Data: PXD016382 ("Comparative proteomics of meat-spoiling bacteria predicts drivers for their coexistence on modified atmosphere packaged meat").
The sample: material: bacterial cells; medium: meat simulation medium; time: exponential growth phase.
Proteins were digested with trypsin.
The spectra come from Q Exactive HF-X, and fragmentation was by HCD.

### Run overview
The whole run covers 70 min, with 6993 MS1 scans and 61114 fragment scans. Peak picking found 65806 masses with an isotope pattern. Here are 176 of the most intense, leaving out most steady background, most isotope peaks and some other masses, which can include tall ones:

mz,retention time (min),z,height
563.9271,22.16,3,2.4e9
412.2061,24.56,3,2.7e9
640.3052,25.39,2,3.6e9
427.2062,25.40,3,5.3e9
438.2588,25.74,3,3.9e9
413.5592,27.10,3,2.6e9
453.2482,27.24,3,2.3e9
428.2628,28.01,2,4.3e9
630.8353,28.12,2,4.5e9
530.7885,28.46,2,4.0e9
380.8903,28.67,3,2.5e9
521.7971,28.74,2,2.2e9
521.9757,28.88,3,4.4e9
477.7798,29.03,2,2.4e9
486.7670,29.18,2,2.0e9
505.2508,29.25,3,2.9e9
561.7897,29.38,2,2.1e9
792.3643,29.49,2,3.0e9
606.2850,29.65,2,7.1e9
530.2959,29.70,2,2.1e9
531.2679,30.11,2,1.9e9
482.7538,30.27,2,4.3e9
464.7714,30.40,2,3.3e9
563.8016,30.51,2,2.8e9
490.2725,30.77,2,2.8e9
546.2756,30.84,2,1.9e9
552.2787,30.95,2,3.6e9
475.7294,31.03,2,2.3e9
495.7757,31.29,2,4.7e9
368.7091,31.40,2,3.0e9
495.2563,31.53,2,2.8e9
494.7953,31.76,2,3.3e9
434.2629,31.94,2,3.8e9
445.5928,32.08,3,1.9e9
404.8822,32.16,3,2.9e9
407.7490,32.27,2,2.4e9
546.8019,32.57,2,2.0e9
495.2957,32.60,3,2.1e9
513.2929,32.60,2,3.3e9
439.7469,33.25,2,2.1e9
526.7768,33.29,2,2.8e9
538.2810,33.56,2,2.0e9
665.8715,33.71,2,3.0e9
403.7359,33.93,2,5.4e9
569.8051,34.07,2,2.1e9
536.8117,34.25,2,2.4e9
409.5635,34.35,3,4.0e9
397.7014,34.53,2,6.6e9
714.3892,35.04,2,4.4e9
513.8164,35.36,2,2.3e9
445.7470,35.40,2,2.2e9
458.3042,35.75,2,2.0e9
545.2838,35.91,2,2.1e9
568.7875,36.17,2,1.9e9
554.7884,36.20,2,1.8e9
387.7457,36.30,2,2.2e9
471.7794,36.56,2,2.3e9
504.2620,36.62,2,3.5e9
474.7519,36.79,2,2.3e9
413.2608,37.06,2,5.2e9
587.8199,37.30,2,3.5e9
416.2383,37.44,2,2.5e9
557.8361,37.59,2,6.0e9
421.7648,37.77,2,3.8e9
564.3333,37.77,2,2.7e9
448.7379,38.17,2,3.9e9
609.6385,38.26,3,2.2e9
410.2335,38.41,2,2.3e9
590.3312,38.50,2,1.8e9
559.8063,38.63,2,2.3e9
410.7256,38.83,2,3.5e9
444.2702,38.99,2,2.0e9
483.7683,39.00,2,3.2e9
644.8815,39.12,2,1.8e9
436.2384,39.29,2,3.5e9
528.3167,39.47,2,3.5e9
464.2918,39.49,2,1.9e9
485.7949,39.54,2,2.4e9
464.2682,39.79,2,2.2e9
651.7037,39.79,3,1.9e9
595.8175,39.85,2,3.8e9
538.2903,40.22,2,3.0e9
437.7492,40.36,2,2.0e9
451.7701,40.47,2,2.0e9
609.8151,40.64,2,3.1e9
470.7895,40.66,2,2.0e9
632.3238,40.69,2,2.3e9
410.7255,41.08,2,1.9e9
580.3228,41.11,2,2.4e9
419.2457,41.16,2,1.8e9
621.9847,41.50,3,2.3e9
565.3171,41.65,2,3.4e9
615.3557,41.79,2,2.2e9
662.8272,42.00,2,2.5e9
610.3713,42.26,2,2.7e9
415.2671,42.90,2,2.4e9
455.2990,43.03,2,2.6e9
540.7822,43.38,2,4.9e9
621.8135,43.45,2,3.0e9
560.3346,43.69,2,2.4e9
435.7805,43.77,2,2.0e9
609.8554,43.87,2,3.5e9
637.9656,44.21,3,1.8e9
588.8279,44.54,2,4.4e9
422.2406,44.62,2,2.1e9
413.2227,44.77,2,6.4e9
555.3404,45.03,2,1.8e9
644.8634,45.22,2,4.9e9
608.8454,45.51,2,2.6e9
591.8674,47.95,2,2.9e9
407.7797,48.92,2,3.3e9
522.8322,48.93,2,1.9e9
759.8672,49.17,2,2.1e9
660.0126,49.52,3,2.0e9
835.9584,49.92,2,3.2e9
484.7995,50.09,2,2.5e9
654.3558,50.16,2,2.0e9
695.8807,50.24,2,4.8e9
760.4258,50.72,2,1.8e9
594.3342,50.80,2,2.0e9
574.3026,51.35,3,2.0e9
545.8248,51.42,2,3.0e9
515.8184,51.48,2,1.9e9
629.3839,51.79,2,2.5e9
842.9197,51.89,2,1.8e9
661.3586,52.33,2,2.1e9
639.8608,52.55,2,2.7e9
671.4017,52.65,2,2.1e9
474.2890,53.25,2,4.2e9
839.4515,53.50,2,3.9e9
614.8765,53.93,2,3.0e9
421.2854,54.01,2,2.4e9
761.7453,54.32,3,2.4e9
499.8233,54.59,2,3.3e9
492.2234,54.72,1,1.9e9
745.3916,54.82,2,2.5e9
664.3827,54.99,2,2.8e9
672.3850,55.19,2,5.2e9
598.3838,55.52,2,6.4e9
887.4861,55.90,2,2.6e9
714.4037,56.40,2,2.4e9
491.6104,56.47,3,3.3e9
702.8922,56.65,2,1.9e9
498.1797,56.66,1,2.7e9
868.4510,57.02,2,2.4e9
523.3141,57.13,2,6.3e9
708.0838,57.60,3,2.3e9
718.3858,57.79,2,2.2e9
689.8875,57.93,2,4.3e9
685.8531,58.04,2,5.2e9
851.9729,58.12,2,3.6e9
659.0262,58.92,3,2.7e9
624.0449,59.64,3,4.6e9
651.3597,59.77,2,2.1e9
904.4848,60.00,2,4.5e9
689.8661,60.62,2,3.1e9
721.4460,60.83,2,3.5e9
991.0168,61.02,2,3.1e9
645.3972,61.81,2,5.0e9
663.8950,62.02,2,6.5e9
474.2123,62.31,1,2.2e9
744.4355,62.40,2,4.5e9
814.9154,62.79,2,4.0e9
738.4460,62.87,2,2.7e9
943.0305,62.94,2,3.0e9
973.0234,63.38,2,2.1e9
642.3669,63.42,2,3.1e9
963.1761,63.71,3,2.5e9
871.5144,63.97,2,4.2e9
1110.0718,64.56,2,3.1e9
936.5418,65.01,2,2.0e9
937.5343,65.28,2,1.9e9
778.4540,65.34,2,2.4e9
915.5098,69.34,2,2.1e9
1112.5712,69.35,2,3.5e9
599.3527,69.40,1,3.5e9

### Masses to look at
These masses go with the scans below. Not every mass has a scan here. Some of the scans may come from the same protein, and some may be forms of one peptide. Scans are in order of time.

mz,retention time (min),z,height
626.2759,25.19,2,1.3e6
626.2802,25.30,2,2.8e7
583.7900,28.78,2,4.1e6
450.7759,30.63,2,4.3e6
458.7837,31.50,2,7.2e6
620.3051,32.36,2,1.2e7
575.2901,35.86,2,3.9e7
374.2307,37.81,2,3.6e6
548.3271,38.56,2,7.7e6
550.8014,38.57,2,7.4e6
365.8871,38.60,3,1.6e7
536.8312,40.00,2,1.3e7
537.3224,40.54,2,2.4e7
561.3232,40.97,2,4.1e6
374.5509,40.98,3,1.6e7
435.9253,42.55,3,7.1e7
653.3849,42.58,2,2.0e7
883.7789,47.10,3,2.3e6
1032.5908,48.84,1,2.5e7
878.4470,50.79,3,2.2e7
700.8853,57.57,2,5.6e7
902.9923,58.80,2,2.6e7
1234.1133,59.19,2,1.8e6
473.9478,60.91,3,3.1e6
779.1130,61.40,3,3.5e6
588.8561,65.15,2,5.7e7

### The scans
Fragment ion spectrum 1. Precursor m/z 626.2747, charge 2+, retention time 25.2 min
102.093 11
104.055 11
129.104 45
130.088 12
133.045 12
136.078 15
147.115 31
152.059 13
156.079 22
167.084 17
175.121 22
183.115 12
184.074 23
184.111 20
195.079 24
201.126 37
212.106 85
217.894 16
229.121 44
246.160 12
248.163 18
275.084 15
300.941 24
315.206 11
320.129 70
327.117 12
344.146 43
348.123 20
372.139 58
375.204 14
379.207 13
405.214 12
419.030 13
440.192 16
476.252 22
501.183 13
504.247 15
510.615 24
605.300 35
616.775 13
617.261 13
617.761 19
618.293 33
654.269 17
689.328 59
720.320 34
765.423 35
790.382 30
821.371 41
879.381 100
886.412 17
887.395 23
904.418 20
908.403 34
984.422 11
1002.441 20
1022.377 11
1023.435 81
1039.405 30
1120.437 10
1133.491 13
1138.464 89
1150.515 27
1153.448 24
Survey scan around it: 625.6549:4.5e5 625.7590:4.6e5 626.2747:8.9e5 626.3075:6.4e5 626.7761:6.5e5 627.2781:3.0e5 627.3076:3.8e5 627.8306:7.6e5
Top hit: IDDSTDEATER (prob. 90%)
Interpreted peaks: [(1138.464, "y10"), (1023.435, "y9"), (229.121, "b2"), (344.146, "b3"), (821.371, "y7"), (201.126, "a2"), (605.300, "y5"), (720.320, "y6"), (908.403, "y8"), (476.252, "y4"), (175.121, "y1"), (617.761, "precursor-17^2"), (405.214, "y3")]

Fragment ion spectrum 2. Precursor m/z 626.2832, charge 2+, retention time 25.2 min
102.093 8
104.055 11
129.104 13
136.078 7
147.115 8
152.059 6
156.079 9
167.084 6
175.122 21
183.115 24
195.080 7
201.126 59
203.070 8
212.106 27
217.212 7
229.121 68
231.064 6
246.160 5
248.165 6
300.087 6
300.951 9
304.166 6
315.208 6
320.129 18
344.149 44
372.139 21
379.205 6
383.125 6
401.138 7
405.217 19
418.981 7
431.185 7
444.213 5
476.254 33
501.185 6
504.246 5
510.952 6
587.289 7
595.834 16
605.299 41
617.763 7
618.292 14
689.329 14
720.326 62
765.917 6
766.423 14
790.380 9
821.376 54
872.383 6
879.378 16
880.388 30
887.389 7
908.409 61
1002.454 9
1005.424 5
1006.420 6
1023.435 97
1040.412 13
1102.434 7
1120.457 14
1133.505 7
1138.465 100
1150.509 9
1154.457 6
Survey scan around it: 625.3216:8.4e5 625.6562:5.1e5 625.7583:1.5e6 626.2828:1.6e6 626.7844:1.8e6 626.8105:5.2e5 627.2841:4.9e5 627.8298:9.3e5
The same precursor as scan 1 and at about the same time. The peaks in common include that scan's y3, y4, y5, y6, y7, y8, y9 and y10.
Top hit: IDDSTDEATER (prob. 90%)
Interpreted peaks: [(1138.465, "y10"), (1023.435, "y9"), (229.121, "b2"), (720.326, "y6"), (908.409, "y8"), (201.126, "a2"), (821.376, "y7"), (344.149, "b3"), (605.299, "y5"), (476.254, "y4"), (175.122, "y1"), (405.217, "y3"), (1120.457, "y10-18"), (203.070, "int. DS"), (617.763, "precursor-17^2"), (431.185, "b4"), (587.289, "y5-18"), (304.166, "y2"), (1006.420, "y9-17"), (231.064, "int. DD"), (1005.424, "y9-18")]

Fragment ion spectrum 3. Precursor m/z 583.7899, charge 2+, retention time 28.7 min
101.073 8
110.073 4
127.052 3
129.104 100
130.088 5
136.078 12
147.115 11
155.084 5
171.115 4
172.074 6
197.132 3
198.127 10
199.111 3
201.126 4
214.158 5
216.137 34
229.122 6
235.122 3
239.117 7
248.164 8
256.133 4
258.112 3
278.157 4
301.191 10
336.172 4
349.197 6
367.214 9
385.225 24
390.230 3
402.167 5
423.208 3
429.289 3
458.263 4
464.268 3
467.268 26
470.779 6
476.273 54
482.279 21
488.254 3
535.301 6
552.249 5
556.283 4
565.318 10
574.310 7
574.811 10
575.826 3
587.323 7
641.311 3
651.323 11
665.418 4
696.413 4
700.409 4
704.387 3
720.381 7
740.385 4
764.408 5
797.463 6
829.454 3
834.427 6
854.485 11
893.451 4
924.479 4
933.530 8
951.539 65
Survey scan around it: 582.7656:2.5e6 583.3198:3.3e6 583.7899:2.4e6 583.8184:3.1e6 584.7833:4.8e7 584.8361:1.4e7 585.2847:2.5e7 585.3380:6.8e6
Top hit: GSQEIVETM[Oxidation]R at M+1 (prob. 80%)
Interpreted peaks: [(651.323, "y5"), (101.073, "imm(Q)"), (587.323, "y5-64"), (552.249, "y4"), (764.408, "y6"), (402.167, "b4"), (700.409, "y6-64"), (893.451, "y7"), (127.052, "b2-18"), (488.254, "y4-64"), (829.454, "y7-64"), (423.208, "y3")]

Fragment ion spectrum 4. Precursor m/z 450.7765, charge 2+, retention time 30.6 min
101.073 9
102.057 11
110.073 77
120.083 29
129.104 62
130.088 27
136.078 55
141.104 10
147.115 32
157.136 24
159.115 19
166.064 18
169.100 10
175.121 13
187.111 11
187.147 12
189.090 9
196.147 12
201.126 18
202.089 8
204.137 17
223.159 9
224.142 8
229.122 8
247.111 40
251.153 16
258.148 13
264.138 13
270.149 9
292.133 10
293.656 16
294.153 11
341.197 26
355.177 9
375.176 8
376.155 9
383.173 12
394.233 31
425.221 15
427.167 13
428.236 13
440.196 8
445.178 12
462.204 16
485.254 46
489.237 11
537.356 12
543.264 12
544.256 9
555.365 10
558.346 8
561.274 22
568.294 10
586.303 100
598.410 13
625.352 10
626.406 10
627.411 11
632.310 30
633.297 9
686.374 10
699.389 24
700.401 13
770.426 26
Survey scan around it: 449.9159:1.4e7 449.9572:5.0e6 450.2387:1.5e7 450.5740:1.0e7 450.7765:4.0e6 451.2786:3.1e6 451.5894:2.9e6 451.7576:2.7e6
Top hit: unknown

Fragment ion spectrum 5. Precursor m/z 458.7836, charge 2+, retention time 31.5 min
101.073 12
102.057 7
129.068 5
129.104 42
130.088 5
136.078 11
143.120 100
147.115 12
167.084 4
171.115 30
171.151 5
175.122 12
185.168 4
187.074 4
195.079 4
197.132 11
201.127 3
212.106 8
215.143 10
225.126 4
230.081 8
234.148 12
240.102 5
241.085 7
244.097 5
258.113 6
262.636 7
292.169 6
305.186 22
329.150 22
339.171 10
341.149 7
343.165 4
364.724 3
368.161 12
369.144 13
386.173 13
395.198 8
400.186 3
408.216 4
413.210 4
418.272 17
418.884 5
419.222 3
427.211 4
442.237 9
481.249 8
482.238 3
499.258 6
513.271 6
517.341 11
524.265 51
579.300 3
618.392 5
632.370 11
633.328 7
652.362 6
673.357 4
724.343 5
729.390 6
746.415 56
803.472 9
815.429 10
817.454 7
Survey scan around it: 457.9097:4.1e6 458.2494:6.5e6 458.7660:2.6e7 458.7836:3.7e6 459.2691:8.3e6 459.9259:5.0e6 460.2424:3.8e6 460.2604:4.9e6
Top hit: LGQSATVIK (prob. 30%)
Interpreted peaks: [(143.120, "a2"), (171.115, "b2"), (147.115, "y1"), (803.472, "y8"), (130.088, "y1-17"), (618.392, "y6"), (364.724, "y7-18^2")]

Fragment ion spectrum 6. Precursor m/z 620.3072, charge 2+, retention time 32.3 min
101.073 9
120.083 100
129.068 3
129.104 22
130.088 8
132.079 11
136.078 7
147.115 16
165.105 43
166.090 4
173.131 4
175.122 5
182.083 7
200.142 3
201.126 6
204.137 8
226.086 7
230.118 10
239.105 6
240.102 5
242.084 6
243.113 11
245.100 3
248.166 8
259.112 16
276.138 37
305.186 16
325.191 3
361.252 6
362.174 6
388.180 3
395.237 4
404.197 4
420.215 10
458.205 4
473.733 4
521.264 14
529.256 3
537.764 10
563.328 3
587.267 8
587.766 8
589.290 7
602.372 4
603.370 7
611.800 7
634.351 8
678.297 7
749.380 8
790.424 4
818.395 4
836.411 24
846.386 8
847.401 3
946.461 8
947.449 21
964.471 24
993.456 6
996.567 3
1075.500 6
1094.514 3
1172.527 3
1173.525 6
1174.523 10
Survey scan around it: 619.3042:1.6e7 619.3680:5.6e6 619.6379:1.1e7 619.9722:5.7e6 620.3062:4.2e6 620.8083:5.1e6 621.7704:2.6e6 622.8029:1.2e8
Top hit: FQQSDLTDTGK (prob. 99%)
Interpreted peaks: [(120.083, "imm(F)"), (276.138, "b2"), (964.471, "y9"), (836.411, "y8"), (129.104, "y1-18"), (947.449, "y9-17"), (259.112, "b2-17"), (305.186, "y3"), (147.115, "y1"), (521.264, "y5"), (537.764, "y10-18^2"), (420.215, "y4"), (101.073, "imm(Q)"), (749.380, "y7"), (204.137, "y2"), (946.461, "y9-18"), (634.351, "y6"), (130.088, "y1-17"), (1075.500, "y10-17"), (818.395, "y8-18"), (473.733, "y9-18^2"), (404.197, "b3")]

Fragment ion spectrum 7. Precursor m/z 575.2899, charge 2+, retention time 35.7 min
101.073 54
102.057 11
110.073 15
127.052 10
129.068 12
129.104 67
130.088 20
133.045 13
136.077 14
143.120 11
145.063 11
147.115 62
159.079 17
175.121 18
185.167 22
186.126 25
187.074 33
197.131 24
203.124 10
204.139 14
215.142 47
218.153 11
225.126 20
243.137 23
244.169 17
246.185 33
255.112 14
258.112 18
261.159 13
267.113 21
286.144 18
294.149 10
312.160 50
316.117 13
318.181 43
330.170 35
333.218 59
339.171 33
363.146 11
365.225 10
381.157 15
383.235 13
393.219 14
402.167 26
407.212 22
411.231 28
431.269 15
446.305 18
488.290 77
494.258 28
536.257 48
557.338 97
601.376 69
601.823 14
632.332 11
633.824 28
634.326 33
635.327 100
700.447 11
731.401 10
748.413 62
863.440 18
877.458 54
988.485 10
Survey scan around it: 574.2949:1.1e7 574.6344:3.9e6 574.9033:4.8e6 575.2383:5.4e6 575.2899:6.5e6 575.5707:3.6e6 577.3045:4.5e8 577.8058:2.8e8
Top hit: GSQEIVETMR (prob. 99%)
Interpreted peaks: [(635.327, "y5"), (748.413, "y6"), (101.073, "imm(Q)"), (877.458, "y7"), (312.160, "int. VET-18"), (536.257, "y4"), (330.170, "int. VET"), (494.258, "y8-18^2"), (402.167, "b4"), (407.212, "y3"), (175.121, "y1"), (255.112, "b3-18"), (102.057, "imm(E)"), (145.063, "b2"), (127.052, "b2-18"), (988.485, "y8-17")]

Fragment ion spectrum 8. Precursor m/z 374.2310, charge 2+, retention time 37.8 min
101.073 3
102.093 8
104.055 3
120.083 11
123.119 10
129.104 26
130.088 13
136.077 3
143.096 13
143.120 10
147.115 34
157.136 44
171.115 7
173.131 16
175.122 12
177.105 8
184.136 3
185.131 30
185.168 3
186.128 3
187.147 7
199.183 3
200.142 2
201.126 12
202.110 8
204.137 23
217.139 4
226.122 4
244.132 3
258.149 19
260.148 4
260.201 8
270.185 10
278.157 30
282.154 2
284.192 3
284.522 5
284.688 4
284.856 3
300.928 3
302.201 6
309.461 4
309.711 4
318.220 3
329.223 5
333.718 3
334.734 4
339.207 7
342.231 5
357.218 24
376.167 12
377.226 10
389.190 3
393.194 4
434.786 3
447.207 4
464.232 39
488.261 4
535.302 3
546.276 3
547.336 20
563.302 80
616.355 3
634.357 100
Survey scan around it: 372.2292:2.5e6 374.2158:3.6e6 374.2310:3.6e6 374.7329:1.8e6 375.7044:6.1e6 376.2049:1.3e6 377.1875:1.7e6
Top hit: ISGLVMK (prob. 99%)
Interpreted peaks: [(147.115, "y1"), (278.157, "y2"), (129.104, "y1-18"), (357.218, "int. SGLV"), (547.336, "y5"), (258.149, "b3"), (173.131, "a2"), (130.088, "y1-17"), (201.126, "b2"), (377.226, "y3"), (270.185, "int. GLV"), (260.148, "y2-18"), (616.355, "y6-18"), (104.055, "imm(M)")]

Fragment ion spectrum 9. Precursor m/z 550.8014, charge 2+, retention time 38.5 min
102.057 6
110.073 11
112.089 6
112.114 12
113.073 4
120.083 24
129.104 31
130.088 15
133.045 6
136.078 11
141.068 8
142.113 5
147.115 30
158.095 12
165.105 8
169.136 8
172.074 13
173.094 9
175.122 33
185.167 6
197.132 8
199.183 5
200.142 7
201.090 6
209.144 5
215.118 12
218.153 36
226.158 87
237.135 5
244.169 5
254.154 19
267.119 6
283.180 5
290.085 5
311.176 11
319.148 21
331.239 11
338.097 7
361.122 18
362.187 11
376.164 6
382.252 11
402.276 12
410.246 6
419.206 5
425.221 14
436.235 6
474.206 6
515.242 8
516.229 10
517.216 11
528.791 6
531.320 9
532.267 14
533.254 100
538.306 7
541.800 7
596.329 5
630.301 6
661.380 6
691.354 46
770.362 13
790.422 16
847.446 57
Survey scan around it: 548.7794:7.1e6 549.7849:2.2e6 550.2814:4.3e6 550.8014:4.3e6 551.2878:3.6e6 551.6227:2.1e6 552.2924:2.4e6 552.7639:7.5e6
Top hit: unassigned

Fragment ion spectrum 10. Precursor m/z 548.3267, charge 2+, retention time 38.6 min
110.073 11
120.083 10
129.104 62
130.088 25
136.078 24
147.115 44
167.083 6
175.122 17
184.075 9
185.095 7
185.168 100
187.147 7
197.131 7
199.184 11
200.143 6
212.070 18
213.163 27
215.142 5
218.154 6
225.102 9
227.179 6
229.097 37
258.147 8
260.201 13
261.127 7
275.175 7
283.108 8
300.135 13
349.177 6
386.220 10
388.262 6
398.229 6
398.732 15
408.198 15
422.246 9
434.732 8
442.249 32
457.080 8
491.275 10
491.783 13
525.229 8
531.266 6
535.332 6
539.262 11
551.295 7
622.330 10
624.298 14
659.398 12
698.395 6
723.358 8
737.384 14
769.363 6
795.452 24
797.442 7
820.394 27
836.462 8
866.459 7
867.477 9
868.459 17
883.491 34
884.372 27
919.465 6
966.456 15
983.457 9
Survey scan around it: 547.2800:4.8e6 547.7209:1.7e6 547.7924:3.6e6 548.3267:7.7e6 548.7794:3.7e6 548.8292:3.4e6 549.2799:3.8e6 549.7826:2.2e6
Top hit: LVSHNWVLK (prob. 99%)
Interpreted peaks: [(185.168, "a2"), (129.104, "y1-18"), (147.115, "y1"), (883.491, "y7"), (442.249, "y7^2"), (213.163, "b2"), (130.088, "y1-17"), (398.732, "y6^2"), (737.384, "b6"), (491.783, "y8^2"), (260.201, "y2"), (659.398, "y5"), (110.073, "imm(H)"), (525.229, "int. SHNW"), (866.459, "y7-17")]
Another precursor seems to contribute: NNAPYFIQK, 2+, precursor 547.79. Ions: b2 229.097, y2 275.175, b3 300.135, y3 388.262, y4 535.332, y5 698.395, y6 795.452

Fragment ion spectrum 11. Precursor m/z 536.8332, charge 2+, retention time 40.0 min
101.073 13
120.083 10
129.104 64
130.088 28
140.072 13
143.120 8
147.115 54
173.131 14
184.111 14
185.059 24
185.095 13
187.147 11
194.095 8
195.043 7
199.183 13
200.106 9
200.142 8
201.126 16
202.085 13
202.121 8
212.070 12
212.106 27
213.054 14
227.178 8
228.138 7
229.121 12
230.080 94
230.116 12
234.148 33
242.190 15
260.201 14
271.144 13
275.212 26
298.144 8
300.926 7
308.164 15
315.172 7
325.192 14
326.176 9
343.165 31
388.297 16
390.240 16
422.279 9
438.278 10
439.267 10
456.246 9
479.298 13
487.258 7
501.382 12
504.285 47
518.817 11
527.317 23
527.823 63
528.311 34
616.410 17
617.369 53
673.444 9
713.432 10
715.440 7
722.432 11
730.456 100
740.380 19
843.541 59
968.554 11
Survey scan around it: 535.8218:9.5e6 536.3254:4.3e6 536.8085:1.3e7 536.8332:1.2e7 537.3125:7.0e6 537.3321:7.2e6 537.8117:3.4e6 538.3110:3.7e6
Top hit: QTILINGVSK (prob. 90%)
Interpreted peaks: [(730.456, "y7"), (129.104, "y1-18"), (527.823, "precursor-18^2"), (843.541, "y8"), (147.115, "y1"), (617.369, "y6"), (504.285, "y5"), (528.311, "precursor-17^2"), (234.148, "y2"), (130.088, "y1-17"), (212.106, "b2-18"), (390.240, "y4"), (325.192, "b3-18"), (101.073, "a1"), (271.144, "int. NGV"), (199.183, "int. IL-28"), (230.116, "b2"), (722.432, "b7-18"), (438.278, "b4-18"), (713.432, "y7-17"), (422.279, "y8^2"), (326.176, "b3-17"), (227.178, "int. IL"), (200.142, "int. IN-28"), (202.121, "a2"), (487.258, "y5-17"), (228.138, "int. IN")]
Another precursor seems to contribute: DNLNDILKK, 2+, precursor 536.81. Ions: b2 230.080, y2 275.212, b3 343.165, y3 388.297, y4 501.382, y5 616.410

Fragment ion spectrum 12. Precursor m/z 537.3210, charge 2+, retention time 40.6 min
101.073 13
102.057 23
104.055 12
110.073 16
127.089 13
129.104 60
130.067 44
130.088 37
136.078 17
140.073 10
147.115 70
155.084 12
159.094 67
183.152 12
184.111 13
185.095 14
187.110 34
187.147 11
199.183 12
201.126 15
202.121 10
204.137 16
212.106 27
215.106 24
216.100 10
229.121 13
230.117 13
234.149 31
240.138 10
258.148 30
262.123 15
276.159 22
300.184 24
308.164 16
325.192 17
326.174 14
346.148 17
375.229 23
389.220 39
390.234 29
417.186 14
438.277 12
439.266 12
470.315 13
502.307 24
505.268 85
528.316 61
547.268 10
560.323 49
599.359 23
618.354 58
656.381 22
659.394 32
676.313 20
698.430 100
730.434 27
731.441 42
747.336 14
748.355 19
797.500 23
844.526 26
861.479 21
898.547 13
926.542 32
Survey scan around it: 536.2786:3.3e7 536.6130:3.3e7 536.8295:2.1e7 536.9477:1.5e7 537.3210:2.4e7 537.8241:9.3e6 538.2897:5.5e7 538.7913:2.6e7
Against scan 11, this peptide measures about 0.98 Da heavier. The peaks in common include scan 11's b2, y1 and y2. Moved by the same mass: scan 11's y5 to 505.268, y6 to 618.354, y7 to 731.441, y8 to 844.526.
Top hit: QTILIN[Deamidated]GVSK (prob. 99%)
Interpreted peaks: [(505.268, "y5"), (147.115, "y1"), (528.316, "precursor-18^2"), (129.104, "y1-18"), (618.354, "y6"), (731.441, "y7"), (130.088, "y1-17"), (234.149, "y2"), (212.106, "b2-18"), (844.526, "y8"), (325.192, "b3-18"), (326.174, "b3-17"), (230.117, "b2"), (101.073, "a1"), (438.277, "b4-18"), (439.266, "b4-17"), (202.121, "a2")]

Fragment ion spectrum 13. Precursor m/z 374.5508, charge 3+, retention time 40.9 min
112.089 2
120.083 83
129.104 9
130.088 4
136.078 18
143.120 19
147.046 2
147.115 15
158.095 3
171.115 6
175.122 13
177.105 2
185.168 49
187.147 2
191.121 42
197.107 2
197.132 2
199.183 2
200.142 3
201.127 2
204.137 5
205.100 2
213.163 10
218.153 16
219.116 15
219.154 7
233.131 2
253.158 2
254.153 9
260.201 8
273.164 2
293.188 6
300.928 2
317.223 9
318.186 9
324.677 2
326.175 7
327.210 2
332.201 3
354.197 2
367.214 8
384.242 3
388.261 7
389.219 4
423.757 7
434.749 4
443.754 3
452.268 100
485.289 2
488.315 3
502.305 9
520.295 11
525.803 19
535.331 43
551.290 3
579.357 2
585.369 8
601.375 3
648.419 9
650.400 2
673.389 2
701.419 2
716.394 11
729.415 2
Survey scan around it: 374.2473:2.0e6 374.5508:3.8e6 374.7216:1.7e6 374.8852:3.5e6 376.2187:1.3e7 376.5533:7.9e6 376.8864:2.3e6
Top hit: AFGIGRPTFR (prob. 99%)
Interpreted peaks: [(452.268, "y8^2"), (120.083, "imm(F)"), (191.121, "a2"), (525.803, "y9^2"), (143.120, "int. GI-28"), (219.116, "b2"), (175.122, "y1"), (716.394, "y6-17"), (520.295, "y4"), (318.186, "int. FGI"), (367.214, "y6^2"), (423.757, "y7^2"), (171.115, "int. GI"), (389.219, "b4"), (443.754, "y8-17^2"), (384.242, "int. GIGR"), (158.095, "y1-17"), (177.105, "int. FG-28"), (205.100, "int. FG"), (112.089, "imm(R-17)")]

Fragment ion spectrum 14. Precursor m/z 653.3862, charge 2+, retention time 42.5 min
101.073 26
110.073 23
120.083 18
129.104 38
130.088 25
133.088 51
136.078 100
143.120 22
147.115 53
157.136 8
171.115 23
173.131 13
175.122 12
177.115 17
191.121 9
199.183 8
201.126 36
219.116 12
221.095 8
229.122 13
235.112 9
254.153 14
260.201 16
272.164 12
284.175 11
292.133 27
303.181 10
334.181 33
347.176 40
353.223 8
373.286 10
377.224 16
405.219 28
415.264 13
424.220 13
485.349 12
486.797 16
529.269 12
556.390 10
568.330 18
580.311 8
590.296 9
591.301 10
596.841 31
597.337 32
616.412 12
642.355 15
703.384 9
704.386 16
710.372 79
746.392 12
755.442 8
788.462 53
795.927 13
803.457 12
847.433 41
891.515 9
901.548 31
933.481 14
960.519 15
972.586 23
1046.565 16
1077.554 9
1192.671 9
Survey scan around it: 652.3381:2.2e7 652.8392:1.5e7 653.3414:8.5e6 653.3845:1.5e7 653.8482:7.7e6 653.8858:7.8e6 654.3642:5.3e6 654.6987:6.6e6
Top hit: IGYALGDKDIIK (prob. 99%)
Interpreted peaks: [(136.078, "imm(Y)"), (147.115, "y1"), (788.462, "y7"), (129.104, "y1-18"), (334.181, "b3"), (597.337, "y11^2 isotope"), (596.841, "y11^2"), (901.548, "y8"), (405.219, "b4"), (292.133, "int. GYA"), (130.088, "y1-17"), (972.586, "y9"), (171.115, "b2"), (143.120, "a2"), (568.330, "y10^2"), (486.797, "y9^2"), (377.224, "a4"), (260.201, "y2"), (1046.565, "b10"), (933.481, "b9"), (616.412, "y5"), (373.286, "y3"), (1192.671, "y11"), (235.112, "int. YA"), (221.095, "int. GY")]
Another precursor seems to contribute: DIDSAVIATDAGR, 2+, precursor 652.34. Ions: y1 175.122, b2 229.122, y3 303.181, y6 590.296, y7 703.384, y10 960.519

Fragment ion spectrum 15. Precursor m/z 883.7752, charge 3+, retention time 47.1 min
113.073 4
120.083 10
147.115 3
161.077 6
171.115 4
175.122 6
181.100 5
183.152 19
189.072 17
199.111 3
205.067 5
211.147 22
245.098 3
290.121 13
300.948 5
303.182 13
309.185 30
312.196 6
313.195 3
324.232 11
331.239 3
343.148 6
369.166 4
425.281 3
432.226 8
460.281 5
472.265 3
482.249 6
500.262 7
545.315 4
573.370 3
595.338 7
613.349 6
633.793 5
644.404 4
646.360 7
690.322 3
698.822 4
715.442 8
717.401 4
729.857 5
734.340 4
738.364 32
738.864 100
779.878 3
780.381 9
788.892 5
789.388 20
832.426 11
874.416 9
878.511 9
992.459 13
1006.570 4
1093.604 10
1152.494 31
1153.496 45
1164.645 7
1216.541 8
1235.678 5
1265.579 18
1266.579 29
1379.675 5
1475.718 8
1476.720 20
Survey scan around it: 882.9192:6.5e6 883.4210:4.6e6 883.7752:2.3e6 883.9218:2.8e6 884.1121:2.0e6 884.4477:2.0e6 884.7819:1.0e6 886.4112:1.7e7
Top hit: GM[Oxidation]IDVASHSTSNPTAASQYAAIEALK (prob. 90%)
Interpreted peaks: [(1093.604, "y10"), (878.511, "y8"), (1216.541, "b12"), (715.442, "y7"), (1164.645, "y11"), (205.067, "b2"), (1235.678, "y12"), (460.281, "y4"), (1006.570, "y9"), (644.404, "y6"), (717.401, "y14^2"), (734.340, "b15-18^2"), (698.822, "b14-18^2"), (690.322, "b7"), (573.370, "y5"), (147.115, "y1"), (331.239, "y3")]

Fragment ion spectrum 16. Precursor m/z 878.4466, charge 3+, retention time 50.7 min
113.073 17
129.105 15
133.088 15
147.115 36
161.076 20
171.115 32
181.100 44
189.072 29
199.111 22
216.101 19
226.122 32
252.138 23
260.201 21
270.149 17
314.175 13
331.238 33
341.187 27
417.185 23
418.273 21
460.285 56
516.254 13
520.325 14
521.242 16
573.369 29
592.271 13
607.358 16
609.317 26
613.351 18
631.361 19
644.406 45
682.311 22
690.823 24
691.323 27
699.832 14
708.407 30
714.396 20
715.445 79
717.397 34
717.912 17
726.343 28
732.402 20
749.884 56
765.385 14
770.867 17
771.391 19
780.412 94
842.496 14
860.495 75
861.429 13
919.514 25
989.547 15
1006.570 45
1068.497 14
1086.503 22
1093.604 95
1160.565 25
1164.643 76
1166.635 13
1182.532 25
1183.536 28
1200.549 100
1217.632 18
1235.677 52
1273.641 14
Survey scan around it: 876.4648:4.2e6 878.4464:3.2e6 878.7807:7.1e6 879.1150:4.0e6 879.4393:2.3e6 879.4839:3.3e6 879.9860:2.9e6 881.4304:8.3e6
Relative to scan 15, the neutral mass is about 15.99 Da lighter. The peaks in common include scan 15's y5, y6, y7, y9, y10, y11, y12 and y14^2. Moved by the same mass: scan 15's b12 to 1200.549.
Top hit: GMIDVASHSTSNPTAASQYAAIEALK (prob. 99%)
Interpreted peaks: [(1200.549, "b12"), (1093.604, "y10"), (715.445, "y7"), (1164.643, "y11"), (860.495, "y8-18"), (460.285, "y4"), (1235.677, "y12"), (1006.570, "y9"), (644.406, "y6"), (181.100, "int. PT-18"), (147.115, "y1"), (717.397, "y14^2"), (331.238, "y3"), (171.115, "int. VA"), (189.072, "b2"), (573.369, "y5"), (726.343, "b15-18^2"), (1183.536, "b12-18 isotope"), (691.323, "b14-18^2 isotope"), (341.187, "int. PTAA"), (1182.532, "b12-18"), (690.823, "b14-18^2"), (252.138, "int. PTA-18"), (417.185, "b4"), (199.111, "int. PT"), (1086.503, "b11"), (260.201, "y2"), (161.076, "a2"), (216.101, "int. SQ"), (770.867, "b16^2"), (270.149, "int. PTA"), (129.105, "y1-18"), (989.547, "y9-17"), (699.832, "b14^2"), (1068.497, "b11-18"), (314.175, "int. AIE"), (516.254, "b5")]

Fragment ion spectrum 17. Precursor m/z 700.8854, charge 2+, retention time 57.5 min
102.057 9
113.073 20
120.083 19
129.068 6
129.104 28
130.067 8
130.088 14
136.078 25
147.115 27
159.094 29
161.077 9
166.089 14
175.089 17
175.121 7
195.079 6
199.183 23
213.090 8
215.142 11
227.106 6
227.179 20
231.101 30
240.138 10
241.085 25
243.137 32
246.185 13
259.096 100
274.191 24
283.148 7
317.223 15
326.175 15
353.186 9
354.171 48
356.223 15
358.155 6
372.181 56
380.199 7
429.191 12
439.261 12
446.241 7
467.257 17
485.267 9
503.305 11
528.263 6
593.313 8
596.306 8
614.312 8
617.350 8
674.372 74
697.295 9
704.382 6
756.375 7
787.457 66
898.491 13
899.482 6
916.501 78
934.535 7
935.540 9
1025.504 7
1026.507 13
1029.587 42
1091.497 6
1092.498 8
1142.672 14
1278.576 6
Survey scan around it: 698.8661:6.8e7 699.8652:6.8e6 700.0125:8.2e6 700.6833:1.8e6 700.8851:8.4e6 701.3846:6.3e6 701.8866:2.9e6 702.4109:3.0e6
Top hit: EELLEIGNWAVK (prob. 99%)
Interpreted peaks: [(259.096, "b2"), (916.501, "y8"), (674.372, "y6"), (787.457, "y7"), (372.181, "b3"), (354.171, "b3-18"), (1029.587, "y9"), (243.137, "int. EL"), (231.101, "a2"), (159.094, "imm(W)"), (129.104, "y1-18"), (147.115, "y1"), (241.085, "b2-18"), (199.183, "int. LL-28"), (227.179, "int. LL"), (467.257, "b4-18"), (356.223, "int. ELL"), (317.223, "y3"), (1142.672, "y10"), (130.088, "y1-17"), (246.185, "y2"), (898.491, "y8-18"), (429.191, "int. GNWA"), (215.142, "int. EL-28"), (503.305, "y4"), (102.057, "a1"), (485.267, "b4"), (614.312, "b5"), (617.350, "y5"), (596.306, "b5-18"), (358.155, "int. GNW"), (899.482, "y8-17")]

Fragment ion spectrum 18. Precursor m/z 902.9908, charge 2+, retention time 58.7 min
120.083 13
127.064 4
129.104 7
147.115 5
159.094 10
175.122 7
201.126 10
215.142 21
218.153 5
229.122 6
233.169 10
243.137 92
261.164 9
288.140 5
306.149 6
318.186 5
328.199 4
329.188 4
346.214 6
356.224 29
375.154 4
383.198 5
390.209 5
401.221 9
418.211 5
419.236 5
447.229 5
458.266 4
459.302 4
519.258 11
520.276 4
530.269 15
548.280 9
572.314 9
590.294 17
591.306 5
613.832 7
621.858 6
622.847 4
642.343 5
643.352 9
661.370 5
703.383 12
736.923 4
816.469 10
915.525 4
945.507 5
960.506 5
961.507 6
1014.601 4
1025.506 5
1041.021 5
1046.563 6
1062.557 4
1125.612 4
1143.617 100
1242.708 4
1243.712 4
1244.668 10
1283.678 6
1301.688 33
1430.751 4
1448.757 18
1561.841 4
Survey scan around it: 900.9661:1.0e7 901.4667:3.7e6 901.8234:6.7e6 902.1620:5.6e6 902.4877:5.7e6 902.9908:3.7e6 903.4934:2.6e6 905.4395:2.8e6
Top hit: IEIFGTPTELLATNER at M+1 (prob. 99%)
Interpreted peaks: [(1143.617, "y10"), (243.137, "b2"), (1301.688, "y12"), (356.224, "b3"), (215.142, "a2"), (1448.757, "y13"), (590.294, "y5"), (120.083, "imm(F)"), (703.383, "y6"), (519.258, "y4"), (816.469, "y7"), (1244.668, "y11"), (233.169, "int. IF-28"), (572.314, "y10^2"), (261.164, "int. IF"), (643.352, "b6-18"), (175.122, "y1"), (613.832, "y11-18^2"), (1283.678, "y12-18"), (1046.563, "y9"), (306.149, "int. FGT"), (288.140, "int. FGT-18"), (419.236, "int. IFGT"), (661.370, "b6"), (945.507, "y8"), (642.343, "y12-18^2"), (418.211, "y3"), (318.186, "int. IFG"), (447.229, "int. EIFG"), (390.209, "int. EIF"), (1561.841, "y14"), (1125.612, "y10-18"), (1430.751, "y13-18")]

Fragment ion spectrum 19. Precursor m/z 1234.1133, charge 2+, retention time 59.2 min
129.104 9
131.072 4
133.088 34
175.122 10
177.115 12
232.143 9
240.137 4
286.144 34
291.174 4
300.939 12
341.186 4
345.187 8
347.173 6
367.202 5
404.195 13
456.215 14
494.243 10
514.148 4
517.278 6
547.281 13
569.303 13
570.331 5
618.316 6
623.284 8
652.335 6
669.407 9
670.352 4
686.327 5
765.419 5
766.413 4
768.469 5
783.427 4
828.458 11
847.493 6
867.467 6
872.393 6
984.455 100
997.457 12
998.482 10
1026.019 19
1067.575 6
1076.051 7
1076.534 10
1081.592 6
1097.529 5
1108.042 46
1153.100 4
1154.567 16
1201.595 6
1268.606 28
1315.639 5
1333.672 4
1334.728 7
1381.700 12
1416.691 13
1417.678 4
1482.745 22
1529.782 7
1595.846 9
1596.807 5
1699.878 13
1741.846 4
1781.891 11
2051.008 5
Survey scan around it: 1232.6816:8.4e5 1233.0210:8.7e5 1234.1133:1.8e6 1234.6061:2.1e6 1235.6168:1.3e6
Top hit: GDLMPTAGEITINGIPTYEFGDR (prob. 99%)
Interpreted peaks: [(984.455, "y8"), (286.144, "b3"), (1268.606, "y11"), (1482.745, "y13"), (1026.019, "y19^2"), (1154.567, "y10"), (456.215, "int. PTAGE"), (569.303, "int. PTAGEI"), (1381.700, "y12"), (1781.891, "y16"), (494.243, "y4"), (175.122, "y1"), (1595.846, "y14"), (623.284, "y5"), (872.393, "b9"), (347.173, "y3"), (686.327, "b7"), (1097.529, "y9")]

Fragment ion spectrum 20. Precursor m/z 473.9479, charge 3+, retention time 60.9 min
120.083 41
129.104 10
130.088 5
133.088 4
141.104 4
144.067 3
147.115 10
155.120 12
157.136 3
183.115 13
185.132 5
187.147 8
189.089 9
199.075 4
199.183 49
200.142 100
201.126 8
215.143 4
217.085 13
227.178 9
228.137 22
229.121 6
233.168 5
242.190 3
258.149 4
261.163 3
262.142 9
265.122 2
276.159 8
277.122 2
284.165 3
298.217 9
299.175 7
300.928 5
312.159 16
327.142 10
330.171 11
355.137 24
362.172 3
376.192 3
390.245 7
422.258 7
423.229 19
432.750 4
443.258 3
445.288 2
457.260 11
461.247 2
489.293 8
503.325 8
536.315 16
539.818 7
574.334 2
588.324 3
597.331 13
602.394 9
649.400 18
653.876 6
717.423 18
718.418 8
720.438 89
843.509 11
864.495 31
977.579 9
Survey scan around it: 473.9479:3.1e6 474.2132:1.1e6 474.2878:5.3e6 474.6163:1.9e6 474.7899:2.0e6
Top hit: LLDTLFDVLKDK (prob. 99%)
Interpreted peaks: [(199.183, "a2"), (120.083, "imm(F)"), (864.495, "y7"), (717.423, "y6"), (312.159, "int. LDT-18"), (597.331, "y10^2"), (330.171, "int. LDT"), (147.115, "y1"), (129.104, "y1-18"), (227.178, "b2"), (602.394, "y5"), (977.579, "y8"), (262.142, "y2"), (503.325, "y4"), (489.293, "y8^2"), (539.818, "y9^2"), (653.876, "y11^2"), (130.088, "y1-17"), (432.750, "y7^2"), (588.324, "y10-18^2"), (376.192, "int. LFD"), (443.258, "b4")]
Another precursor seems to contribute: NIALLFEK, 2+, precursor 474.29. Ions: b2 228.137, y2 276.159, b3 299.175, y3 423.229, y4 536.315, y5 649.400, y6 720.438

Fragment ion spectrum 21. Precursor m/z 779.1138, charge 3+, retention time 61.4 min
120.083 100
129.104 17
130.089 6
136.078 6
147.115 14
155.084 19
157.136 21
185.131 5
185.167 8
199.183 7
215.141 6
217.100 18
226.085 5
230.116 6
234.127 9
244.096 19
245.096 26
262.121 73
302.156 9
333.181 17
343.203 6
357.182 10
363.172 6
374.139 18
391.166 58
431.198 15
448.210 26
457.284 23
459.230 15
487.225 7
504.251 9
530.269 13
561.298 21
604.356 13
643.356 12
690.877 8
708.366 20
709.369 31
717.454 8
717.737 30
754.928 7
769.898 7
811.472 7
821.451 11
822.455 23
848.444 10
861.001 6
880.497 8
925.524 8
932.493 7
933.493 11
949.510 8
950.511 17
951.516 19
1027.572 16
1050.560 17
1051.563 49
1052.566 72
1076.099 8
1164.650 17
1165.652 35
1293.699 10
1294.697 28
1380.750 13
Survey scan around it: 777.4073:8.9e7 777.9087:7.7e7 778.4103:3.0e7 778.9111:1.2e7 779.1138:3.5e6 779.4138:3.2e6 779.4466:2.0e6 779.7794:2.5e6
Top hit: AIPGFEVIKPQGAFYLFPNVK (prob. 99%)
Interpreted peaks: [(120.083, "imm(F)"), (717.737, "y19^3"), (457.284, "y4"), (157.136, "a2"), (129.104, "y1-18"), (1027.572, "y8"), (431.198, "int. PGFE"), (147.115, "y1"), (1380.750, "y12"), (530.269, "int. PGFEV"), (604.356, "y5"), (643.356, "int. PGFEVI"), (302.156, "int. PGF"), (690.877, "y12^2"), (1076.099, "y19^2"), (880.497, "y7"), (925.524, "y16^2"), (754.928, "y13^2"), (811.472, "y14^2"), (343.203, "y3-17"), (130.089, "y1-17"), (861.001, "y15^2"), (136.078, "imm(Y)"), (185.131, "b2")]

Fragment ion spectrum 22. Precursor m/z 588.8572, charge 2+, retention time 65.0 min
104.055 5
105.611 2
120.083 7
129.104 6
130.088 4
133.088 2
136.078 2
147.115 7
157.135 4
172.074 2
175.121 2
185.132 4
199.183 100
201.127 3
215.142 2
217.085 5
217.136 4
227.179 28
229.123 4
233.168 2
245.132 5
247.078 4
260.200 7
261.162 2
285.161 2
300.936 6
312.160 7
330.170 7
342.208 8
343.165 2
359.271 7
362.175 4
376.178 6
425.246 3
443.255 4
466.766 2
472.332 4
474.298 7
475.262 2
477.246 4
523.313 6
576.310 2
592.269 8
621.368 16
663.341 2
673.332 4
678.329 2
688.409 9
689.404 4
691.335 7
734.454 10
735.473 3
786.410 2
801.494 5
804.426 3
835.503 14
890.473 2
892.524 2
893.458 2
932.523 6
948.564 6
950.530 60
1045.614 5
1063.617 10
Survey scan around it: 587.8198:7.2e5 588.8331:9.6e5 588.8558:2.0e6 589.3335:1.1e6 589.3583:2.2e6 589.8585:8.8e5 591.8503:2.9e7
Relative to scan 20, the neutral mass is about 243.12 Da lighter. Shared peaks include that scan's b2, b4 and y1. Shifted by that mass: that scan's y4 to 260.200 (y2 here), y5 to 359.271 (y3 here), y6 to 474.298 (y4 here), y7 to 621.368 (y5 here), y8 to 734.454 (y6 here).
Top hit: LLDTLFDVLK (prob. 99%)
Interpreted peaks: [(199.183, "a2"), (950.530, "y8"), (227.179, "b2"), (621.368, "y5"), (835.503, "y7"), (1063.617, "y9"), (734.454, "y6"), (342.208, "b3"), (260.200, "y2"), (359.271, "y3"), (312.160, "int. LDT-18"), (147.115, "y1"), (120.083, "imm(F)"), (330.170, "int. LDT"), (474.298, "y4"), (932.523, "y8-18"), (129.104, "y1-18"), (1045.614, "y9-18"), (217.085, "int. DT"), (229.123, "int. LD"), (362.175, "int. FDV"), (130.088, "y1-17"), (443.255, "b4"), (425.246, "b4-18"), (201.127, "int. LD-28"), (233.168, "int. LF-28"), (475.262, "int. LFDV"), (215.142, "int. TL"), (261.162, "int. LF"), (466.766, "y8-18^2")]
Another precursor seems to contribute: MPFITDILAR, 2+, precursor 588.84. Ions: y1 175.121, y4 472.332, y6 688.409, y7 801.494, y8 948.564

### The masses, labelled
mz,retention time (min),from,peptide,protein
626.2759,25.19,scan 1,IDDSTDEATER,cydC
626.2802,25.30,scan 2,IDDSTDEATER,cydC
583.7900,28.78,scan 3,GSQEIVETM[Oxidation]R at M+1 (uncertain),"Aminotransferase (A0A7Z8CXB5), if the peptide is right"
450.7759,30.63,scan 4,unassigned,-
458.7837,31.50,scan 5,LGQSATVIK (only a guess),"Putative hemin transport system permease protein HrtB (A0A7Z8CYB5), if the peptide is right"
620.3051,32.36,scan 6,FQQSDLTDTGK,Putative hemin transport system permease protein HrtB (A0A7Z8CYB5)
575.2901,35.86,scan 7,GSQEIVETMR,Aminotransferase (A0A7Z8CXB5)
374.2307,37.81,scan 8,ISGLVMK,Putative hemin transport system permease protein HrtB (A0A7Z8CYB5)
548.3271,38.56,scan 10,LVSHNWVLK,cydC
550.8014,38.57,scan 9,unassigned,-
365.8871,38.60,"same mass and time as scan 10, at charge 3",LVSHNWVLK,cydC
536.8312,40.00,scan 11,QTILINGVSK,Aminotransferase (A0A7Z8CXB5)
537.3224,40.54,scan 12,QTILIN[Deamidated]GVSK,Aminotransferase (A0A7Z8CXB5)
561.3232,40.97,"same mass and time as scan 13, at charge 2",AFGIGRPTFR,cydC
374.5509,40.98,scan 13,AFGIGRPTFR,cydC
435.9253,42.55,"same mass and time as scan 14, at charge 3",IGYALGDKDIIK,Aminotransferase (A0A7Z8CXB5)
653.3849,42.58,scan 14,IGYALGDKDIIK,Aminotransferase (A0A7Z8CXB5)
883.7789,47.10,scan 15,GM[Oxidation]IDVASHSTSNPTAASQYAAIEALK,Aminotransferase (A0A7Z8CXB5)
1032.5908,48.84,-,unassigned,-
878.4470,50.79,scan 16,GMIDVASHSTSNPTAASQYAAIEALK,Aminotransferase (A0A7Z8CXB5)
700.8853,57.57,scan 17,EELLEIGNWAVK,Aminotransferase (A0A7Z8CXB5)
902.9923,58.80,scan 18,IEIFGTPTELLATNER at M+1,cydC
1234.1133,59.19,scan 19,GDLMPTAGEITINGIPTYEFGDR,cydC
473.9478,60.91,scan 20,LLDTLFDVLKDK,cydC
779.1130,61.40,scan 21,AIPGFEVIKPQGAFYLFPNVK,Aminotransferase (A0A7Z8CXB5)
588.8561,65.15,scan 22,LLDTLFDVLK,cydC

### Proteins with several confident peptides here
- Scans 1, 2, 10, 13, 18, 19, 20 and 22: 7 peptides of Thiol reductant ABC exporter subunit CydC (cydC, A0A7Z8G5G8). These scans cover residues 77-86, 91-99, 330-340, 401-423, 527-538 and 564-579 of its 590 residues.
- Scans 6 and 8: 2 peptides of Putative hemin transport system permease protein HrtB (CKN69_12015, A0A7Z8CYB5). These scans cover residues 186-203 of its 358 residues. Scan 5 may belong here too.
- Scans 7, 11, 12, 14, 15, 16, 17 and 21: 6 peptides of Aminotransferase (CKN69_10395, A0A7Z8CXB5). These scans cover residues 185-196, 230-239, 248-295 and 311-331 of its 397 residues. Scan 3 may belong here too.